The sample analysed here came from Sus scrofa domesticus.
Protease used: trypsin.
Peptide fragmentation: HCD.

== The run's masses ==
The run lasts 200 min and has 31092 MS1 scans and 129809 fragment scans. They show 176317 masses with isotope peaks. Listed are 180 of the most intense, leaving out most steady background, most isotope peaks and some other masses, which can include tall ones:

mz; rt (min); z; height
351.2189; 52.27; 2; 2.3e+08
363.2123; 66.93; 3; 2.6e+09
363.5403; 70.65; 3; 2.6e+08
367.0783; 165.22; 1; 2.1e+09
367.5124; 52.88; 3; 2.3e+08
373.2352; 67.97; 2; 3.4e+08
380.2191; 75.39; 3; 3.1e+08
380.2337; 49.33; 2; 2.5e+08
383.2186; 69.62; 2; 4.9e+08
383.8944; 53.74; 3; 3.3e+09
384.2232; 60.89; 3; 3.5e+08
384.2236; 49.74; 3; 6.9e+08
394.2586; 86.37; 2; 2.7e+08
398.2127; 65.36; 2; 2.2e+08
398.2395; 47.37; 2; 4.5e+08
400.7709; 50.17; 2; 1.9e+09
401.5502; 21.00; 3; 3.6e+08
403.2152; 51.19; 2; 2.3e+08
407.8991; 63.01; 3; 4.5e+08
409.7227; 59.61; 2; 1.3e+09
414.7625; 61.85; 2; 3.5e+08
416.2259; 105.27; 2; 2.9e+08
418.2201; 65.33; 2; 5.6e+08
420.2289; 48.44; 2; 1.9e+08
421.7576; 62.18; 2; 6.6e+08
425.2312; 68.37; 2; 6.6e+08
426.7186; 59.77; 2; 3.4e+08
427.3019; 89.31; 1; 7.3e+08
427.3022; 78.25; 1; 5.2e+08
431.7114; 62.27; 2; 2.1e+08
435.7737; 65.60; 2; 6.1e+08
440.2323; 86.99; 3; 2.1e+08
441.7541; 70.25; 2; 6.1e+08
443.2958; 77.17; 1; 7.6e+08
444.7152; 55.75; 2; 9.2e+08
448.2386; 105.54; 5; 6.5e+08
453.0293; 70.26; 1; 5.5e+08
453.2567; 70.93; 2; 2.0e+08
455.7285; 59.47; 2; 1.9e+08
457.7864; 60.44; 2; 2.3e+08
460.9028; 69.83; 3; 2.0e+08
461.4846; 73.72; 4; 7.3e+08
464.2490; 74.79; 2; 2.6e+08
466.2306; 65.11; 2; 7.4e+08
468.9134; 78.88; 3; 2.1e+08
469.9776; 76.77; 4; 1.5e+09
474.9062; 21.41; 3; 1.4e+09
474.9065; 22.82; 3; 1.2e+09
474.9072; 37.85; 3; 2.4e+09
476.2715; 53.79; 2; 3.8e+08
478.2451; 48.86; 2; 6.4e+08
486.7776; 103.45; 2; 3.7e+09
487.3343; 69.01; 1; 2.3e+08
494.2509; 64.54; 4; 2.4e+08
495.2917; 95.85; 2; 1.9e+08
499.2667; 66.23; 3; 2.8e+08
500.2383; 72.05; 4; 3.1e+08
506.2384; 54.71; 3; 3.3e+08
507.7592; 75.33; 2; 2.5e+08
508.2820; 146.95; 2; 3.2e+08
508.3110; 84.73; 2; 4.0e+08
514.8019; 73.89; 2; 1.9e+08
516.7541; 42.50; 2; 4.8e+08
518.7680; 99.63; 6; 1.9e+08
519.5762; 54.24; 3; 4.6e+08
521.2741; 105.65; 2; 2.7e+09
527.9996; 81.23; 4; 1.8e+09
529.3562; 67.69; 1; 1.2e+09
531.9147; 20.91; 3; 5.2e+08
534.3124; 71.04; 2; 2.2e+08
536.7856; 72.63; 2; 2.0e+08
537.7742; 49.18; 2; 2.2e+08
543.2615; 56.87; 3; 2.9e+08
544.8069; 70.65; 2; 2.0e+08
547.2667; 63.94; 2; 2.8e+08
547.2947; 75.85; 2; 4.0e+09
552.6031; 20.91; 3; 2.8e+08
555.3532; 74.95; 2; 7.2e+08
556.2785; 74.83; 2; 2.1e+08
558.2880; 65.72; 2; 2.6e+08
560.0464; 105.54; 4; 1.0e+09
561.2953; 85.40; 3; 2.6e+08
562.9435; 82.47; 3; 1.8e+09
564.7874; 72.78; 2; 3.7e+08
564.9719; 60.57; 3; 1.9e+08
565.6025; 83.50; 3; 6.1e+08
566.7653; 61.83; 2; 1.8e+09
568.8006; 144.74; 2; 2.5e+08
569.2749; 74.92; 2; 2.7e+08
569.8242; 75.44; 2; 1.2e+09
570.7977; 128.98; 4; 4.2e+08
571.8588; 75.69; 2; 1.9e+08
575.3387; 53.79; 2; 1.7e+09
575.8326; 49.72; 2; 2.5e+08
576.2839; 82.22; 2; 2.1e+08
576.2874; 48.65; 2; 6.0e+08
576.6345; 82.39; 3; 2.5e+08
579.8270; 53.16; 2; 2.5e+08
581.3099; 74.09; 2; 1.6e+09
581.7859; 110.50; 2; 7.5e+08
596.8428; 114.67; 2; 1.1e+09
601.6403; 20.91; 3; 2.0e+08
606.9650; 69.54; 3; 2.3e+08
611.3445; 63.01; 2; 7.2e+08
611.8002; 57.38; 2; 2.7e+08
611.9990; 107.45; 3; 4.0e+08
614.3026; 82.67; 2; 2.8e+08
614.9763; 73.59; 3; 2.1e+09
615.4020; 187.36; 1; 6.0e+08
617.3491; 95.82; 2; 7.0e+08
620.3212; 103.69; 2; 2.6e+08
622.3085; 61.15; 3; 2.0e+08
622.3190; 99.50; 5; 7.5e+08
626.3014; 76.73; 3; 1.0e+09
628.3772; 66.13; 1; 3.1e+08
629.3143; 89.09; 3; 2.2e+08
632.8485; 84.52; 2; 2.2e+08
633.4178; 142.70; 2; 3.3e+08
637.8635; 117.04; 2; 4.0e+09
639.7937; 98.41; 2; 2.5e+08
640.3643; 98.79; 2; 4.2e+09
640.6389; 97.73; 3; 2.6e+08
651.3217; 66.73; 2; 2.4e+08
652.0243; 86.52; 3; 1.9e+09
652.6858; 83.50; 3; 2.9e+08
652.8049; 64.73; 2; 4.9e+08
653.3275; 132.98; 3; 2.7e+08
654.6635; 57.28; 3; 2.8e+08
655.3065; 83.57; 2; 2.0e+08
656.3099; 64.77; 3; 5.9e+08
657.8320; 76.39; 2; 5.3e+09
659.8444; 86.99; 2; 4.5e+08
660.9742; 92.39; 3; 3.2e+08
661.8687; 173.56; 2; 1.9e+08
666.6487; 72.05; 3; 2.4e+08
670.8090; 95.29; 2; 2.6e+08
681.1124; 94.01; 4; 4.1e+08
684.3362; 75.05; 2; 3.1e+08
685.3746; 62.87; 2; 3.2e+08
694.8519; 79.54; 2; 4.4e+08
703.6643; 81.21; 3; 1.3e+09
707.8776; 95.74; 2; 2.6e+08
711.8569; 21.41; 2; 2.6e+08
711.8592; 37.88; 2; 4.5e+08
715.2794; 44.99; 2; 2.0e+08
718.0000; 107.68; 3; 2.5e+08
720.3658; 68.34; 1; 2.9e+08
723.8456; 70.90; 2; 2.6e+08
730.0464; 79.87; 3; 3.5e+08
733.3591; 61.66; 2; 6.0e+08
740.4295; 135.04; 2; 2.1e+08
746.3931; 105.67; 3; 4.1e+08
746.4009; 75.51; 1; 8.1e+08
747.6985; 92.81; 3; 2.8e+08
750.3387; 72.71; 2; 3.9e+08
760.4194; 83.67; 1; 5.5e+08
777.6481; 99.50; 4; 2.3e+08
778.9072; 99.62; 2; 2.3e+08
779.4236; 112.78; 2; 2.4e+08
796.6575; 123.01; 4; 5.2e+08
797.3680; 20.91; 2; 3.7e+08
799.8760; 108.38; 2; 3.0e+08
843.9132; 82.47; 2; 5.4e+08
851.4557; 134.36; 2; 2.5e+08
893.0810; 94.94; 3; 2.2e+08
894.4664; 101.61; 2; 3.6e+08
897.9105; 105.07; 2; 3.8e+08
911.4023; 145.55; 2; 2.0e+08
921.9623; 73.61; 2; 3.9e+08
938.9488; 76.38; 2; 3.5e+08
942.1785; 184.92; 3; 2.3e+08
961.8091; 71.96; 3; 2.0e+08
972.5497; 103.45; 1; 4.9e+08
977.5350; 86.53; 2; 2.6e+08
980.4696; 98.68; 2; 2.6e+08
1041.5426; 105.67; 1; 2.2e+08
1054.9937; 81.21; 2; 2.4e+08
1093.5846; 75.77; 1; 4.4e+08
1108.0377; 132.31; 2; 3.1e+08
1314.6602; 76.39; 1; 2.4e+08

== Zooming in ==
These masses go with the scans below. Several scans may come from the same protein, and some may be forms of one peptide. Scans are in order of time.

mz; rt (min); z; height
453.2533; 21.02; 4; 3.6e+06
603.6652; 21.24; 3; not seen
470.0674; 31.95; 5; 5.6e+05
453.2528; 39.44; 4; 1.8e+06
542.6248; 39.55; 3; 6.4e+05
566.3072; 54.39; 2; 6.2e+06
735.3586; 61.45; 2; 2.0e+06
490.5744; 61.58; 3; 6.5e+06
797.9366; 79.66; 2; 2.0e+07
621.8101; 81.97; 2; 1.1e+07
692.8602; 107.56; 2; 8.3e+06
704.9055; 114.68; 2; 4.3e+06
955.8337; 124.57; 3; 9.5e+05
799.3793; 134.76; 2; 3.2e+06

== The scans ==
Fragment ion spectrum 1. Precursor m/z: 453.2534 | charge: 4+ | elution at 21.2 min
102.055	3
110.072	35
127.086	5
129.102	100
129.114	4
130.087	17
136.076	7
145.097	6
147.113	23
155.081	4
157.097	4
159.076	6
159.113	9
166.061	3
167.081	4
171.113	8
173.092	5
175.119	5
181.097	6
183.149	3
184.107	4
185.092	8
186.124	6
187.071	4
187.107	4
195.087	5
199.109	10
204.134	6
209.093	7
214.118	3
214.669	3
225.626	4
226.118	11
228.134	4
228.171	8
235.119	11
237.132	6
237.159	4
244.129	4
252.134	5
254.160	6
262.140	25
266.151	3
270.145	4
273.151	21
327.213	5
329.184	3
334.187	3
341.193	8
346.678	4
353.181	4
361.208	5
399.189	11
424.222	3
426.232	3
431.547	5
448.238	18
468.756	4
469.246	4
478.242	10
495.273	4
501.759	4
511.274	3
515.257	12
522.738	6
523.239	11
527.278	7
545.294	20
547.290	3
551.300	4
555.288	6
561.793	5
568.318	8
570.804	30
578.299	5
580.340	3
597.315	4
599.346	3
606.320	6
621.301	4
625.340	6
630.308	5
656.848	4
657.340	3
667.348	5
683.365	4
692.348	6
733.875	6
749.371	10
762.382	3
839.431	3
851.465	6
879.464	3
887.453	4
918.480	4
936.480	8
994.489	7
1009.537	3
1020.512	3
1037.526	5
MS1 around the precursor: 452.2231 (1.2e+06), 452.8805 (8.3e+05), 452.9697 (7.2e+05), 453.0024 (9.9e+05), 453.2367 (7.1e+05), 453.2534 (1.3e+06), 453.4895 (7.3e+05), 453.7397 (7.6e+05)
Proposed sequence: VKPTATAPRPSGTPSVDK at M+1
Assignment confidence: near certain, 99%
From: Microtubule-associated protein (A0A480TI18)
Annotation: {"y1": 147.113, "y2": 262.140, "y3": 361.208, "y4": 448.238, "y5": 545.294, "y5++": 273.151, "y9": 887.453, "y11++": 570.804, "y12++": 606.320, "y13++": 656.848, "b2": 228.171, "y1-H2O": 129.102, "y1-NH3": 130.087, "y2-H2O": 244.129, "y5-H2O": 527.278, "y11-H2O++": 561.793, "y12-H2O++": 597.315, "y14-H2O++": 683.365, "b6-H2O": 580.340, "int PTA-H2O": 252.134, "int PTA": 270.145, "int RPS": 341.193, "int PSVD": 399.189, "immonium R": 129.114}

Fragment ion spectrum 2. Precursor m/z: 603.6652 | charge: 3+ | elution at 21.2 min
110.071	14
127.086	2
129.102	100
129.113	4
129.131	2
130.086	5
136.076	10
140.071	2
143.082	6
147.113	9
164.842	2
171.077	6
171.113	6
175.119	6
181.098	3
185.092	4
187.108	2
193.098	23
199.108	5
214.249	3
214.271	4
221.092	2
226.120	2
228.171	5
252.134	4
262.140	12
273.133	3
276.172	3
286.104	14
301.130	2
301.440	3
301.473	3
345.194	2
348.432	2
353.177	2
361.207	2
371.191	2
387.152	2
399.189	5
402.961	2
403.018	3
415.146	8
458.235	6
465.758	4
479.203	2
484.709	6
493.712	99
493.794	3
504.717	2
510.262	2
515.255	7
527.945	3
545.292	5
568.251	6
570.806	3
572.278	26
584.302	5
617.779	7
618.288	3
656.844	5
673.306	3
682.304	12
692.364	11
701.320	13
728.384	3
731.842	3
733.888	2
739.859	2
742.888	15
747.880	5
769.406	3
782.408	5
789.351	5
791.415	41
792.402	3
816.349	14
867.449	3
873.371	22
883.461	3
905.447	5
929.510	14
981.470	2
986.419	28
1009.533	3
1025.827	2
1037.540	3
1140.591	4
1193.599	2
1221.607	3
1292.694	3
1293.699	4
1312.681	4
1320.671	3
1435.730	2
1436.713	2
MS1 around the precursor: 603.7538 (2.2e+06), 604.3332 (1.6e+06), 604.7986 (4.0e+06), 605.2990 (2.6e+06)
Proposed sequence: VKPTATAPRPSGTPSVDK
Assignment confidence: near certain, 99%
From: Microtubule-associated protein (A0A480TI18)
Annotation: {"y1": 147.113, "y2": 262.140, "y3": 361.207, "y5": 545.292, "y11": 1140.591, "y11++": 570.806, "y13": 1312.681, "y13++": 656.844, "y14++": 692.364, "y15++": 742.888, "y16++": 791.415, "y16+++": 527.945, "b2": 228.171, "y1-H2O": 129.102, "y1-NH3": 130.086, "y15-H2O++": 733.888, "y16-H2O++": 782.408, "immonium R": 129.113}

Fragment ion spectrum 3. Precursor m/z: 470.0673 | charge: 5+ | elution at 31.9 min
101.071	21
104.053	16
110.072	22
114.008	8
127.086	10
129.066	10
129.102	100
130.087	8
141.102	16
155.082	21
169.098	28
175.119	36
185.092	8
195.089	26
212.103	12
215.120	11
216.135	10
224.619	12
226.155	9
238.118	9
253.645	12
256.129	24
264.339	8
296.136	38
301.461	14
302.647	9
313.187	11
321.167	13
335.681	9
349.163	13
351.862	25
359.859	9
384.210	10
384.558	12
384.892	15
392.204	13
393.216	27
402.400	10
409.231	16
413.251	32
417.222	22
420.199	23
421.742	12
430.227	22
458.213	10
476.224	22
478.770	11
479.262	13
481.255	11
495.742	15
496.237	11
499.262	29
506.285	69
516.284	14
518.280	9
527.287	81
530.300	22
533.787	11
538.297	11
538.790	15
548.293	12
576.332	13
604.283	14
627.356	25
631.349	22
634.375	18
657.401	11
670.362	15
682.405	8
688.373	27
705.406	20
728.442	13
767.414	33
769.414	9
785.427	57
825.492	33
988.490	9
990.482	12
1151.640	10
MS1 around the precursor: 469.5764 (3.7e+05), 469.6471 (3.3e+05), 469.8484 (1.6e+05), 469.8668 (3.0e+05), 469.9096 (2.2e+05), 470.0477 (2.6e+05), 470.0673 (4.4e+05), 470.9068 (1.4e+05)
Proposed sequence: RASPSKPASPSKPASAPAIRPGSK at M+1
Assignment confidence: very likely, 90%
From: Microtubule-associated protein (A0A480TI18)
Annotation: {"y6": 657.401, "y7": 728.442, "y8": 825.492, "y8++": 413.251, "y12": 1151.640, "y12++": 576.332, "y12+++": 384.558, "b5": 499.262, "b6": 627.356, "b11++": 533.787, "y1-H2O": 129.102, "y1-NH3": 130.087, "y2-H2O": 216.135, "y5-NH3": 527.287, "y16-NH3++": 767.414, "b5-H2O": 481.255, "int ASP-H2O": 238.118, "int ASP": 256.129, "int PSK": 313.187, "y12+++ M+1": 384.892}

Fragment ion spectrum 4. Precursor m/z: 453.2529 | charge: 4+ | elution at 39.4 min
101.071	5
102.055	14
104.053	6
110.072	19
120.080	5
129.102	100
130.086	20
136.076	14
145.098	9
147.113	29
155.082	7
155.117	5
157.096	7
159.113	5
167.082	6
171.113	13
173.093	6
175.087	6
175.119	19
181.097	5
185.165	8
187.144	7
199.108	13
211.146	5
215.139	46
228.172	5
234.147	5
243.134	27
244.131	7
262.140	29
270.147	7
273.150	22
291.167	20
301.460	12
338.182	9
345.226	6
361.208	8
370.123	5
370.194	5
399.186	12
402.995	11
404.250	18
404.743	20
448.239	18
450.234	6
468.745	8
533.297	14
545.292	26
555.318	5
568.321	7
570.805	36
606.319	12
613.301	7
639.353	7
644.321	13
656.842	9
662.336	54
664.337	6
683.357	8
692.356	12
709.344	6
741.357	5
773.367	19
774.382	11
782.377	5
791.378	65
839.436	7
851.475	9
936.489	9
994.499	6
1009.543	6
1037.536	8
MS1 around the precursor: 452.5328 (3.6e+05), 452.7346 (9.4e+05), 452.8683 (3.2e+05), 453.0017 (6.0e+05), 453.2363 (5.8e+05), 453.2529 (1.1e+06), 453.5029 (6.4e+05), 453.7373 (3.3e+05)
Proposed sequence: VKPTATAPRPSGTPSVDK at M+1
Assignment confidence: near certain, 99%
From: Microtubule-associated protein (A0A480TI18)
Annotation: {"y1": 147.113, "y2": 262.140, "y3": 361.208, "y4": 448.239, "y5": 545.292, "y5++": 273.150, "y11++": 570.805, "y12++": 606.319, "y13++": 656.842, "y14++": 692.356, "b2": 228.172, "y1-H2O": 129.102, "y1-NH3": 130.086, "y2-H2O": 244.131, "y8-NH3": 773.367, "y14-H2O++": 683.357, "b2-NH3": 211.146, "b6-NH3++": 291.167, "int PTA": 270.147, "int PSVD": 399.186}

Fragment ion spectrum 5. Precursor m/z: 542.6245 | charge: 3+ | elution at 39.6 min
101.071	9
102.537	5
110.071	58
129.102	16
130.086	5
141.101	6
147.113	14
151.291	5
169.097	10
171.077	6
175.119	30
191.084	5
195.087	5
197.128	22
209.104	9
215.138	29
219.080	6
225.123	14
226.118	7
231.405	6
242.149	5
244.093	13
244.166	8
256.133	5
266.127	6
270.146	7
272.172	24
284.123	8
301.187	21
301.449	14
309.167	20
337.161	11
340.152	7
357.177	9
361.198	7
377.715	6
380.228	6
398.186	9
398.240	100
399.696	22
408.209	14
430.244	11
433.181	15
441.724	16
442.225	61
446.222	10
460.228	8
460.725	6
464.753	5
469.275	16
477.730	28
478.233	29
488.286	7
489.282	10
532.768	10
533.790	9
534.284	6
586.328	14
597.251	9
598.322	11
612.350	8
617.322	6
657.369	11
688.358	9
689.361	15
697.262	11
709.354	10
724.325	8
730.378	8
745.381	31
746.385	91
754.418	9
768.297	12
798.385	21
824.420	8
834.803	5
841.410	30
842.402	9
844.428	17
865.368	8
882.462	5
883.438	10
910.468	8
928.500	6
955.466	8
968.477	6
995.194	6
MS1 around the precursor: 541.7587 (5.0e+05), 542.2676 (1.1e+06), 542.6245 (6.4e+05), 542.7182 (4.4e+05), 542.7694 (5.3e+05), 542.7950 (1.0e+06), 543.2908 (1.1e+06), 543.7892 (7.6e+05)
Proposed sequence: KSTTAPGAASPAGVAPSR
Assignment confidence: likely, 75%
From: Microtubule-associated protein (A0A480TI18), if the peptide is right
Annotation: {"y1": 175.119, "y4": 430.244, "y7": 657.369, "y8": 754.418, "y8++": 377.715, "b6": 586.328, "y9-NH3": 824.420}
Likely interfering peptide: ELDQEAPPGK, charge 2, m/z 542.27; its peaks: y1 147.113, y3 301.187, y4 398.240, y5 469.275, y6 598.322, y8 841.410

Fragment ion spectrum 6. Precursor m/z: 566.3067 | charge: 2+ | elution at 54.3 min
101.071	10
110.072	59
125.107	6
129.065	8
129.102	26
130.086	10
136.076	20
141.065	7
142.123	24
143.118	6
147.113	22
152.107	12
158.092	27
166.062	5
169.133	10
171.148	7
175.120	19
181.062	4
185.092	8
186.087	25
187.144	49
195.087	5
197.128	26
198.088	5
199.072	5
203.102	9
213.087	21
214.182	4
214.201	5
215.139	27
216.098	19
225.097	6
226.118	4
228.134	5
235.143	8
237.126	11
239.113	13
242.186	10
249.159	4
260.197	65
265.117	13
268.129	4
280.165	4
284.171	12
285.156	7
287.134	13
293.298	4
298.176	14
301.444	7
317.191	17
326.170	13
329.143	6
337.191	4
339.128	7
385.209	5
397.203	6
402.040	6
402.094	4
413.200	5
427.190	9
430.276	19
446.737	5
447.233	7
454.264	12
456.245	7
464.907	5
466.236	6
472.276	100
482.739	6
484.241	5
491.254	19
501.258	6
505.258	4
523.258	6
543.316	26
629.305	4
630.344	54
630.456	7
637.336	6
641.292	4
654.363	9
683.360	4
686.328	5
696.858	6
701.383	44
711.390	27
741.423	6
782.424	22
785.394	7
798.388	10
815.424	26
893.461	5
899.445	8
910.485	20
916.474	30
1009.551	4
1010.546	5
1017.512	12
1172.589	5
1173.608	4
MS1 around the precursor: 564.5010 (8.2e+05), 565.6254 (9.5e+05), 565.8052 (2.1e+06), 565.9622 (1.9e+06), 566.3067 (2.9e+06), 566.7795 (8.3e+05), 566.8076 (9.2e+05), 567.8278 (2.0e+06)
Proposed sequence: LTTNASAPDLK at M+1
Assignment confidence: near certain, 99%
From: Microtubule-associated protein (A0A480TI18)
Annotation: {"y1": 147.113, "y2": 260.197, "y4": 472.276, "y5": 543.316, "y6": 630.344, "y7": 701.383, "y8": 815.424, "y9": 916.474, "y10": 1017.512, "b2": 215.139, "y1-H2O": 129.102, "y1-NH3": 130.086, "y2-H2O": 242.186, "y4-H2O": 454.264, "y9-NH3": 899.445, "b2-H2O": 197.128, "b3-H2O": 298.176, "b4-NH3": 413.200, "b5-NH3": 484.241, "a2": 187.144, "int NA-CO": 158.092, "int PD-CO": 185.092, "int NA": 186.087, "int TN-H2O": 198.088, "int TT": 203.102, "int PD": 213.087, "int TN": 216.098, "int TNA": 287.134, "int PDL": 326.170}

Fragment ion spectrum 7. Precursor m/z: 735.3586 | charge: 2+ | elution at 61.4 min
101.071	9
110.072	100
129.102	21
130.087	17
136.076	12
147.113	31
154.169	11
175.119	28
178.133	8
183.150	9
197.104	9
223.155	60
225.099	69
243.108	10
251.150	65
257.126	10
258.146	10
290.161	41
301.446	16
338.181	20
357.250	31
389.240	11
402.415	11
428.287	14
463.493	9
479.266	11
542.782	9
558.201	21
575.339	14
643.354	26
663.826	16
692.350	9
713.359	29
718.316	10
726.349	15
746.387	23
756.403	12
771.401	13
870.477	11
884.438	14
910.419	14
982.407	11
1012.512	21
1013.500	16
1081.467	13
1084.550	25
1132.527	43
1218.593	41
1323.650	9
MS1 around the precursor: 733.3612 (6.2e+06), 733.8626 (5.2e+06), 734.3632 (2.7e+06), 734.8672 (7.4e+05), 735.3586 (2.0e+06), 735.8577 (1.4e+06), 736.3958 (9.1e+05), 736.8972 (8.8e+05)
Proposed sequence: HSLPTDEDSVLEK
Assignment confidence: near certain, 99%
From: Microtubule-associated protein (A0A480TI18)
Annotation: {"y1": 147.113, "y3": 389.240, "y5": 575.339, "y10": 1132.527, "b2": 225.099, "b3": 338.181, "b9": 982.407, "b10": 1081.467, "y1-H2O": 129.102, "y1-NH3": 130.087, "y2-H2O": 258.146, "a2": 197.104, "precursor-H2O++": 726.349, "int PTDED": 558.201, "immonium H": 110.072}

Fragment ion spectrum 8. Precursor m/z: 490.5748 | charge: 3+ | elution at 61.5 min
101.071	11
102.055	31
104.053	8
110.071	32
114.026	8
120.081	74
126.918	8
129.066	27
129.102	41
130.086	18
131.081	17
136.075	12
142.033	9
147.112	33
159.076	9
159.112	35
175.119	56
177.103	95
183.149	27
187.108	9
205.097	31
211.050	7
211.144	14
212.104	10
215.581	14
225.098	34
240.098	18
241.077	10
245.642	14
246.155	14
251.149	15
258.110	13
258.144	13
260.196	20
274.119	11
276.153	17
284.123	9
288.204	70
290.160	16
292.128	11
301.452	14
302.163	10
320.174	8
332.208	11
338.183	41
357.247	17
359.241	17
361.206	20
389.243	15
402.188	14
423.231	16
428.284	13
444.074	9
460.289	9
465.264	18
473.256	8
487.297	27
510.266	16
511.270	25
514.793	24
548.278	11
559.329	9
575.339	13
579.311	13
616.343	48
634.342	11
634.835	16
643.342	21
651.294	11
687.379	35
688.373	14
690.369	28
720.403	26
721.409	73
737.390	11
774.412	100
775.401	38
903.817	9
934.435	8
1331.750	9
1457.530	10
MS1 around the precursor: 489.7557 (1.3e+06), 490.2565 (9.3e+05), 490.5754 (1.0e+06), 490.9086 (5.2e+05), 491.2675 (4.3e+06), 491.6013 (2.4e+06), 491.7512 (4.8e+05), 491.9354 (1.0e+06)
The same neutral mass as scan 7, at another charge and at about the same time. The peaks in common include scan 7's b2, b3, y1, y3 and y5.
Proposed sequence: HSLPTDEDSVLEK
Assignment confidence: very likely, 90%
From: Microtubule-associated protein (A0A480TI18)
Annotation: {"y1": 147.112, "y2": 276.153, "y3": 389.243, "y5": 575.339, "y6": 690.369, "y8": 934.435, "b2": 225.098, "b3": 338.183, "y1-H2O": 129.102, "y1-NH3": 130.086, "y2-H2O": 258.144, "b3-H2O": 320.174, "immonium E": 102.055, "immonium H": 110.071}

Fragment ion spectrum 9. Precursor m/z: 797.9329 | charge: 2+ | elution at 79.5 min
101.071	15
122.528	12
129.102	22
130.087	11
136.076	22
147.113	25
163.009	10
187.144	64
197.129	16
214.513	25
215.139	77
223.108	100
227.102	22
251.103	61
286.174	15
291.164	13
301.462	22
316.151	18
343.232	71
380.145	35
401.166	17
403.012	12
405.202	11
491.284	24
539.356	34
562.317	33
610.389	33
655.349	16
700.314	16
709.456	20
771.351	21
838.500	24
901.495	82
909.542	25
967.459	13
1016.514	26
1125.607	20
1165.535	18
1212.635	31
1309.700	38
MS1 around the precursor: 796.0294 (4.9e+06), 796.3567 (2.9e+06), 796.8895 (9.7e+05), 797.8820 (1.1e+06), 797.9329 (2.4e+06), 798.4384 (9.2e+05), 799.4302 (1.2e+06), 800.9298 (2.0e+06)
Proposed sequence: TLAPSSEAEVAPVPVK
Assignment confidence: very likely, 90%
From: Microtubule-associated protein (A0A480TI18)
Annotation: {"y1": 147.113, "y3": 343.232, "y5": 539.356, "y6": 610.389, "y7": 709.456, "y8": 838.500, "y9": 909.542, "y11": 1125.607, "y12": 1212.635, "y13": 1309.700, "y13++": 655.349, "b2": 215.139, "b3": 286.174, "y1-H2O": 129.102, "y1-NH3": 130.087, "b2-H2O": 197.129, "b10-H2O": 967.459, "a2": 187.144, "int PSSE": 401.166}

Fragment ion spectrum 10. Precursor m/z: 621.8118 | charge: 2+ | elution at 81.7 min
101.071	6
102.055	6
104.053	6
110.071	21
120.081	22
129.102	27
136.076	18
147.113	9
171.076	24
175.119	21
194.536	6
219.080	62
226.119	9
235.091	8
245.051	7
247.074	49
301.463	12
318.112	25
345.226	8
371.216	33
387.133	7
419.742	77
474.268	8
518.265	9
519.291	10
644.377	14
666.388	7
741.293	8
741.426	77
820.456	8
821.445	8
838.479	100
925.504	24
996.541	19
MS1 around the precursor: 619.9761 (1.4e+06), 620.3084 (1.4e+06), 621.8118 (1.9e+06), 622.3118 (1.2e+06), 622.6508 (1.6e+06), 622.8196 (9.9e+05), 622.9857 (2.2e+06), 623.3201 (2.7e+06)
Proposed sequence: DMASPPGIEVAR
Assignment confidence: near certain, 99%
From: Microtubule-associated protein (A0A480TI18)
Annotation: {"y1": 175.119, "y3": 345.226, "y4": 474.268, "y6": 644.377, "y7": 741.426, "y7++": 371.216, "y8": 838.479, "y8++": 419.742, "y9": 925.504, "y10": 996.541, "b2": 247.074, "b3": 318.112, "y8-NH3": 821.445, "b4-H2O": 387.133, "a2": 219.080, "immonium E": 102.055, "immonium M": 104.053}

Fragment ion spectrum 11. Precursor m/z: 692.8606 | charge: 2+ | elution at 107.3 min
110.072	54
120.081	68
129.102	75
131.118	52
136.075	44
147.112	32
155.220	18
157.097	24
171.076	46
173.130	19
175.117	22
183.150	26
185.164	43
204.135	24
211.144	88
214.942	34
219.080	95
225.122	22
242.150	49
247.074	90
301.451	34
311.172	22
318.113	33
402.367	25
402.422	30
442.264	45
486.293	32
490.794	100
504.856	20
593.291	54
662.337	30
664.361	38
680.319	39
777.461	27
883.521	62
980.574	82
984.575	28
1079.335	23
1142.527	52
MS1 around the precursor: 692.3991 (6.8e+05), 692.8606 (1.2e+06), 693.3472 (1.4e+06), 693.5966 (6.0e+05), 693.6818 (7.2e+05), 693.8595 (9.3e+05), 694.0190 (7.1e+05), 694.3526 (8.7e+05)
Proposed sequence: DMASPPGIEVALGK
Assignment confidence: very likely, 90%
From: Microtubule-associated protein (A0A480TI18)
Annotation: {"y1": 147.112, "y2": 204.135, "y9": 883.521, "y9++": 442.264, "y10": 980.574, "y10++": 490.794, "b2": 247.074, "b3": 318.113, "y1-H2O": 129.102, "a2": 219.080, "int ALG": 242.150}

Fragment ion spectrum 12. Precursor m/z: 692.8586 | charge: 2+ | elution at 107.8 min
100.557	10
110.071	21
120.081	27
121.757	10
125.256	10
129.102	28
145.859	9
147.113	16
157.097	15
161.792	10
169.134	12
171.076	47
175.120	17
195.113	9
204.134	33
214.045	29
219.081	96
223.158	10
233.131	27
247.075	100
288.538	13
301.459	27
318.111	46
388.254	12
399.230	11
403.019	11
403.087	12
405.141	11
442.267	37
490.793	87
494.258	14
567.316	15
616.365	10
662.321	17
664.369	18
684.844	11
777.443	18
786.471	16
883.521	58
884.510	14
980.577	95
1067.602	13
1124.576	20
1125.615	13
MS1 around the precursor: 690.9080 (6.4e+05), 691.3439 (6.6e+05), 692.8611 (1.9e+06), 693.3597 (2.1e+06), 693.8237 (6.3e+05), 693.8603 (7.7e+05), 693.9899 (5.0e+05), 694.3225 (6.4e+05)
Same precursor as scan 11 and at about the same time. Shared peaks include that scan's b2, b3, y1, y2, y9, y9++, y10 and y10++.
Proposed sequence: DMASPPGIEVALGK
Assignment confidence: near certain, 99%
From: Microtubule-associated protein (A0A480TI18)
Annotation: {"y1": 147.113, "y2": 204.134, "y4": 388.254, "y6": 616.365, "y8": 786.471, "y9": 883.521, "y9++": 442.267, "y10": 980.577, "y10++": 490.793, "y11": 1067.602, "b2": 247.075, "b3": 318.111, "b4": 405.141, "y1-H2O": 129.102, "a2": 219.081, "int PP": 195.113, "int PPGIE": 494.258, "int PGIEVA": 567.316}

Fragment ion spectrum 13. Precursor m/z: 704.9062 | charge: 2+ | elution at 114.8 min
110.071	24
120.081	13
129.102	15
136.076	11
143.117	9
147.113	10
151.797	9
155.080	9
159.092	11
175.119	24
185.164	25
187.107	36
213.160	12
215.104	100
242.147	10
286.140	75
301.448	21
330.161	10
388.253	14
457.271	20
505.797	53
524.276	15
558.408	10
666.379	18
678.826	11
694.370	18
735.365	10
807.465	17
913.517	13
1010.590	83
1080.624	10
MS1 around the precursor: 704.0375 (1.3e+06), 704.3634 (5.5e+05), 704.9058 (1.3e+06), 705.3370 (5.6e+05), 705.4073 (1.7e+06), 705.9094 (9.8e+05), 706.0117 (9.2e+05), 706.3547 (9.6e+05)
Proposed sequence: DVALPPETVVALGK
Assignment confidence: very likely, 90%
From: Microtubule-associated protein (A0A480TI18)
Annotation: {"y1": 147.113, "y4": 388.253, "y9++": 457.271, "y10": 1010.590, "y10++": 505.797, "b2": 215.104, "b3": 286.140, "y1-H2O": 129.102, "a2": 187.107}

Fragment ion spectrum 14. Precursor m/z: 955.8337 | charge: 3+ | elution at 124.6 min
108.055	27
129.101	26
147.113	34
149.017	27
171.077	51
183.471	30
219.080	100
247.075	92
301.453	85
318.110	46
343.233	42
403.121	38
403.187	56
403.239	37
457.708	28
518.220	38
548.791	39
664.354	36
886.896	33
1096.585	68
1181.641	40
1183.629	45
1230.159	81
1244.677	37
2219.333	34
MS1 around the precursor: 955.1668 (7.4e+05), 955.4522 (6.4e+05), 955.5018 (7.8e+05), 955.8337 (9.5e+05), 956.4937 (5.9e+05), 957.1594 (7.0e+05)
Proposed sequence: DMASPPGIEVALGKDVVSPPETEVTPVK at M+3
Assignment confidence: toss-up, 60%
From: Microtubule-associated protein (A0A480TI18), if the peptide is right
Annotation: {"y1": 147.113, "y3": 343.233, "y10": 1096.585, "y10++": 548.791, "y11": 1183.629, "b2": 247.075, "b3": 318.110, "y1-H2O": 129.101, "a2": 219.080}

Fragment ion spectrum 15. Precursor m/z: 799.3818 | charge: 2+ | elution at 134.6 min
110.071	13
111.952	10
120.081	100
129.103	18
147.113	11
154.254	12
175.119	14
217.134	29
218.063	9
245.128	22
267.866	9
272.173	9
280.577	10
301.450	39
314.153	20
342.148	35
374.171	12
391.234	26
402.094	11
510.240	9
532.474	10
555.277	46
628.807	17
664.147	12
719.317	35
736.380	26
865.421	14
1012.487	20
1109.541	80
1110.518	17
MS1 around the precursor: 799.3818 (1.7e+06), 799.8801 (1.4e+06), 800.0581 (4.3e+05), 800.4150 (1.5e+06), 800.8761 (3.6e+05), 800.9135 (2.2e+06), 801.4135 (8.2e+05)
Proposed sequence: [-17.0265]-QMVFPFEC[+57.0215]GKPFK
Assignment confidence: near certain, 99%
From: Galectin (A0A8D1CPB2)
Annotation: {"y1": 147.113, "y3": 391.234, "y6": 736.380, "y7": 865.421, "y8": 1012.487, "y9": 1109.541, "y9++": 555.277, "y10++": 628.807, "b3": 342.148, "y1-H2O": 129.103, "a3": 314.153, "int FP-CO": 217.134, "int FP": 245.128, "int PFE": 374.171, "int PFEC[+57.0215]GK": 719.317, "immonium F": 120.081}

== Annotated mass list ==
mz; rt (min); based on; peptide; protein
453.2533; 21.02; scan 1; VKPTATAPRPSGTPSVDK at M+1; Microtubule-associated protein (A0A480TI18)
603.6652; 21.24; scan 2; VKPTATAPRPSGTPSVDK; Microtubule-associated protein (A0A480TI18)
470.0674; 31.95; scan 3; RASPSKPASPSKPASAPAIRPGSK at M+1; Microtubule-associated protein (A0A480TI18)
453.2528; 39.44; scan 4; VKPTATAPRPSGTPSVDK at M+1; Microtubule-associated protein (A0A480TI18)
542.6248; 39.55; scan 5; KSTTAPGAASPAGVAPSR (uncertain); Microtubule-associated protein (A0A480TI18), if the peptide is right
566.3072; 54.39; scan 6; LTTNASAPDLK at M+1; Microtubule-associated protein (A0A480TI18)
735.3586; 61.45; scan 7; HSLPTDEDSVLEK; Microtubule-associated protein (A0A480TI18)
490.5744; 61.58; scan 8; HSLPTDEDSVLEK; Microtubule-associated protein (A0A480TI18)
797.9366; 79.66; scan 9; TLAPSSEAEVAPVPVK; Microtubule-associated protein (A0A480TI18)
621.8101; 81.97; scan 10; DMASPPGIEVAR; Microtubule-associated protein (A0A480TI18)
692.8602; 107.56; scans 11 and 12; DMASPPGIEVALGK; Microtubule-associated protein (A0A480TI18)
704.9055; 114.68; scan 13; DVALPPETVVALGK; Microtubule-associated protein (A0A480TI18)
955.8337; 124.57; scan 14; DMASPPGIEVALGKDVVSPPETEVTPVK at M+3 (uncertain); Microtubule-associated protein (A0A480TI18), if the peptide is right
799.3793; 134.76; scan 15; [-17.0265]-QMVFPFEC[+57.0215]GKPFK; Galectin (A0A8D1CPB2)

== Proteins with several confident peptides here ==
- Scans 1, 2, 3, 4, 6, 7, 8, 9, 10, 11, 12 and 13: 8 peptides of Microtubule-associated protein (A0A480TI18). These scans cover residues 438-451, 466-477, 480-493, 540-555, 600-612, 1864-1887, 1974-1991 and 2008-2018 of its 2298 residues. Scans 5 and 14 may belong here too.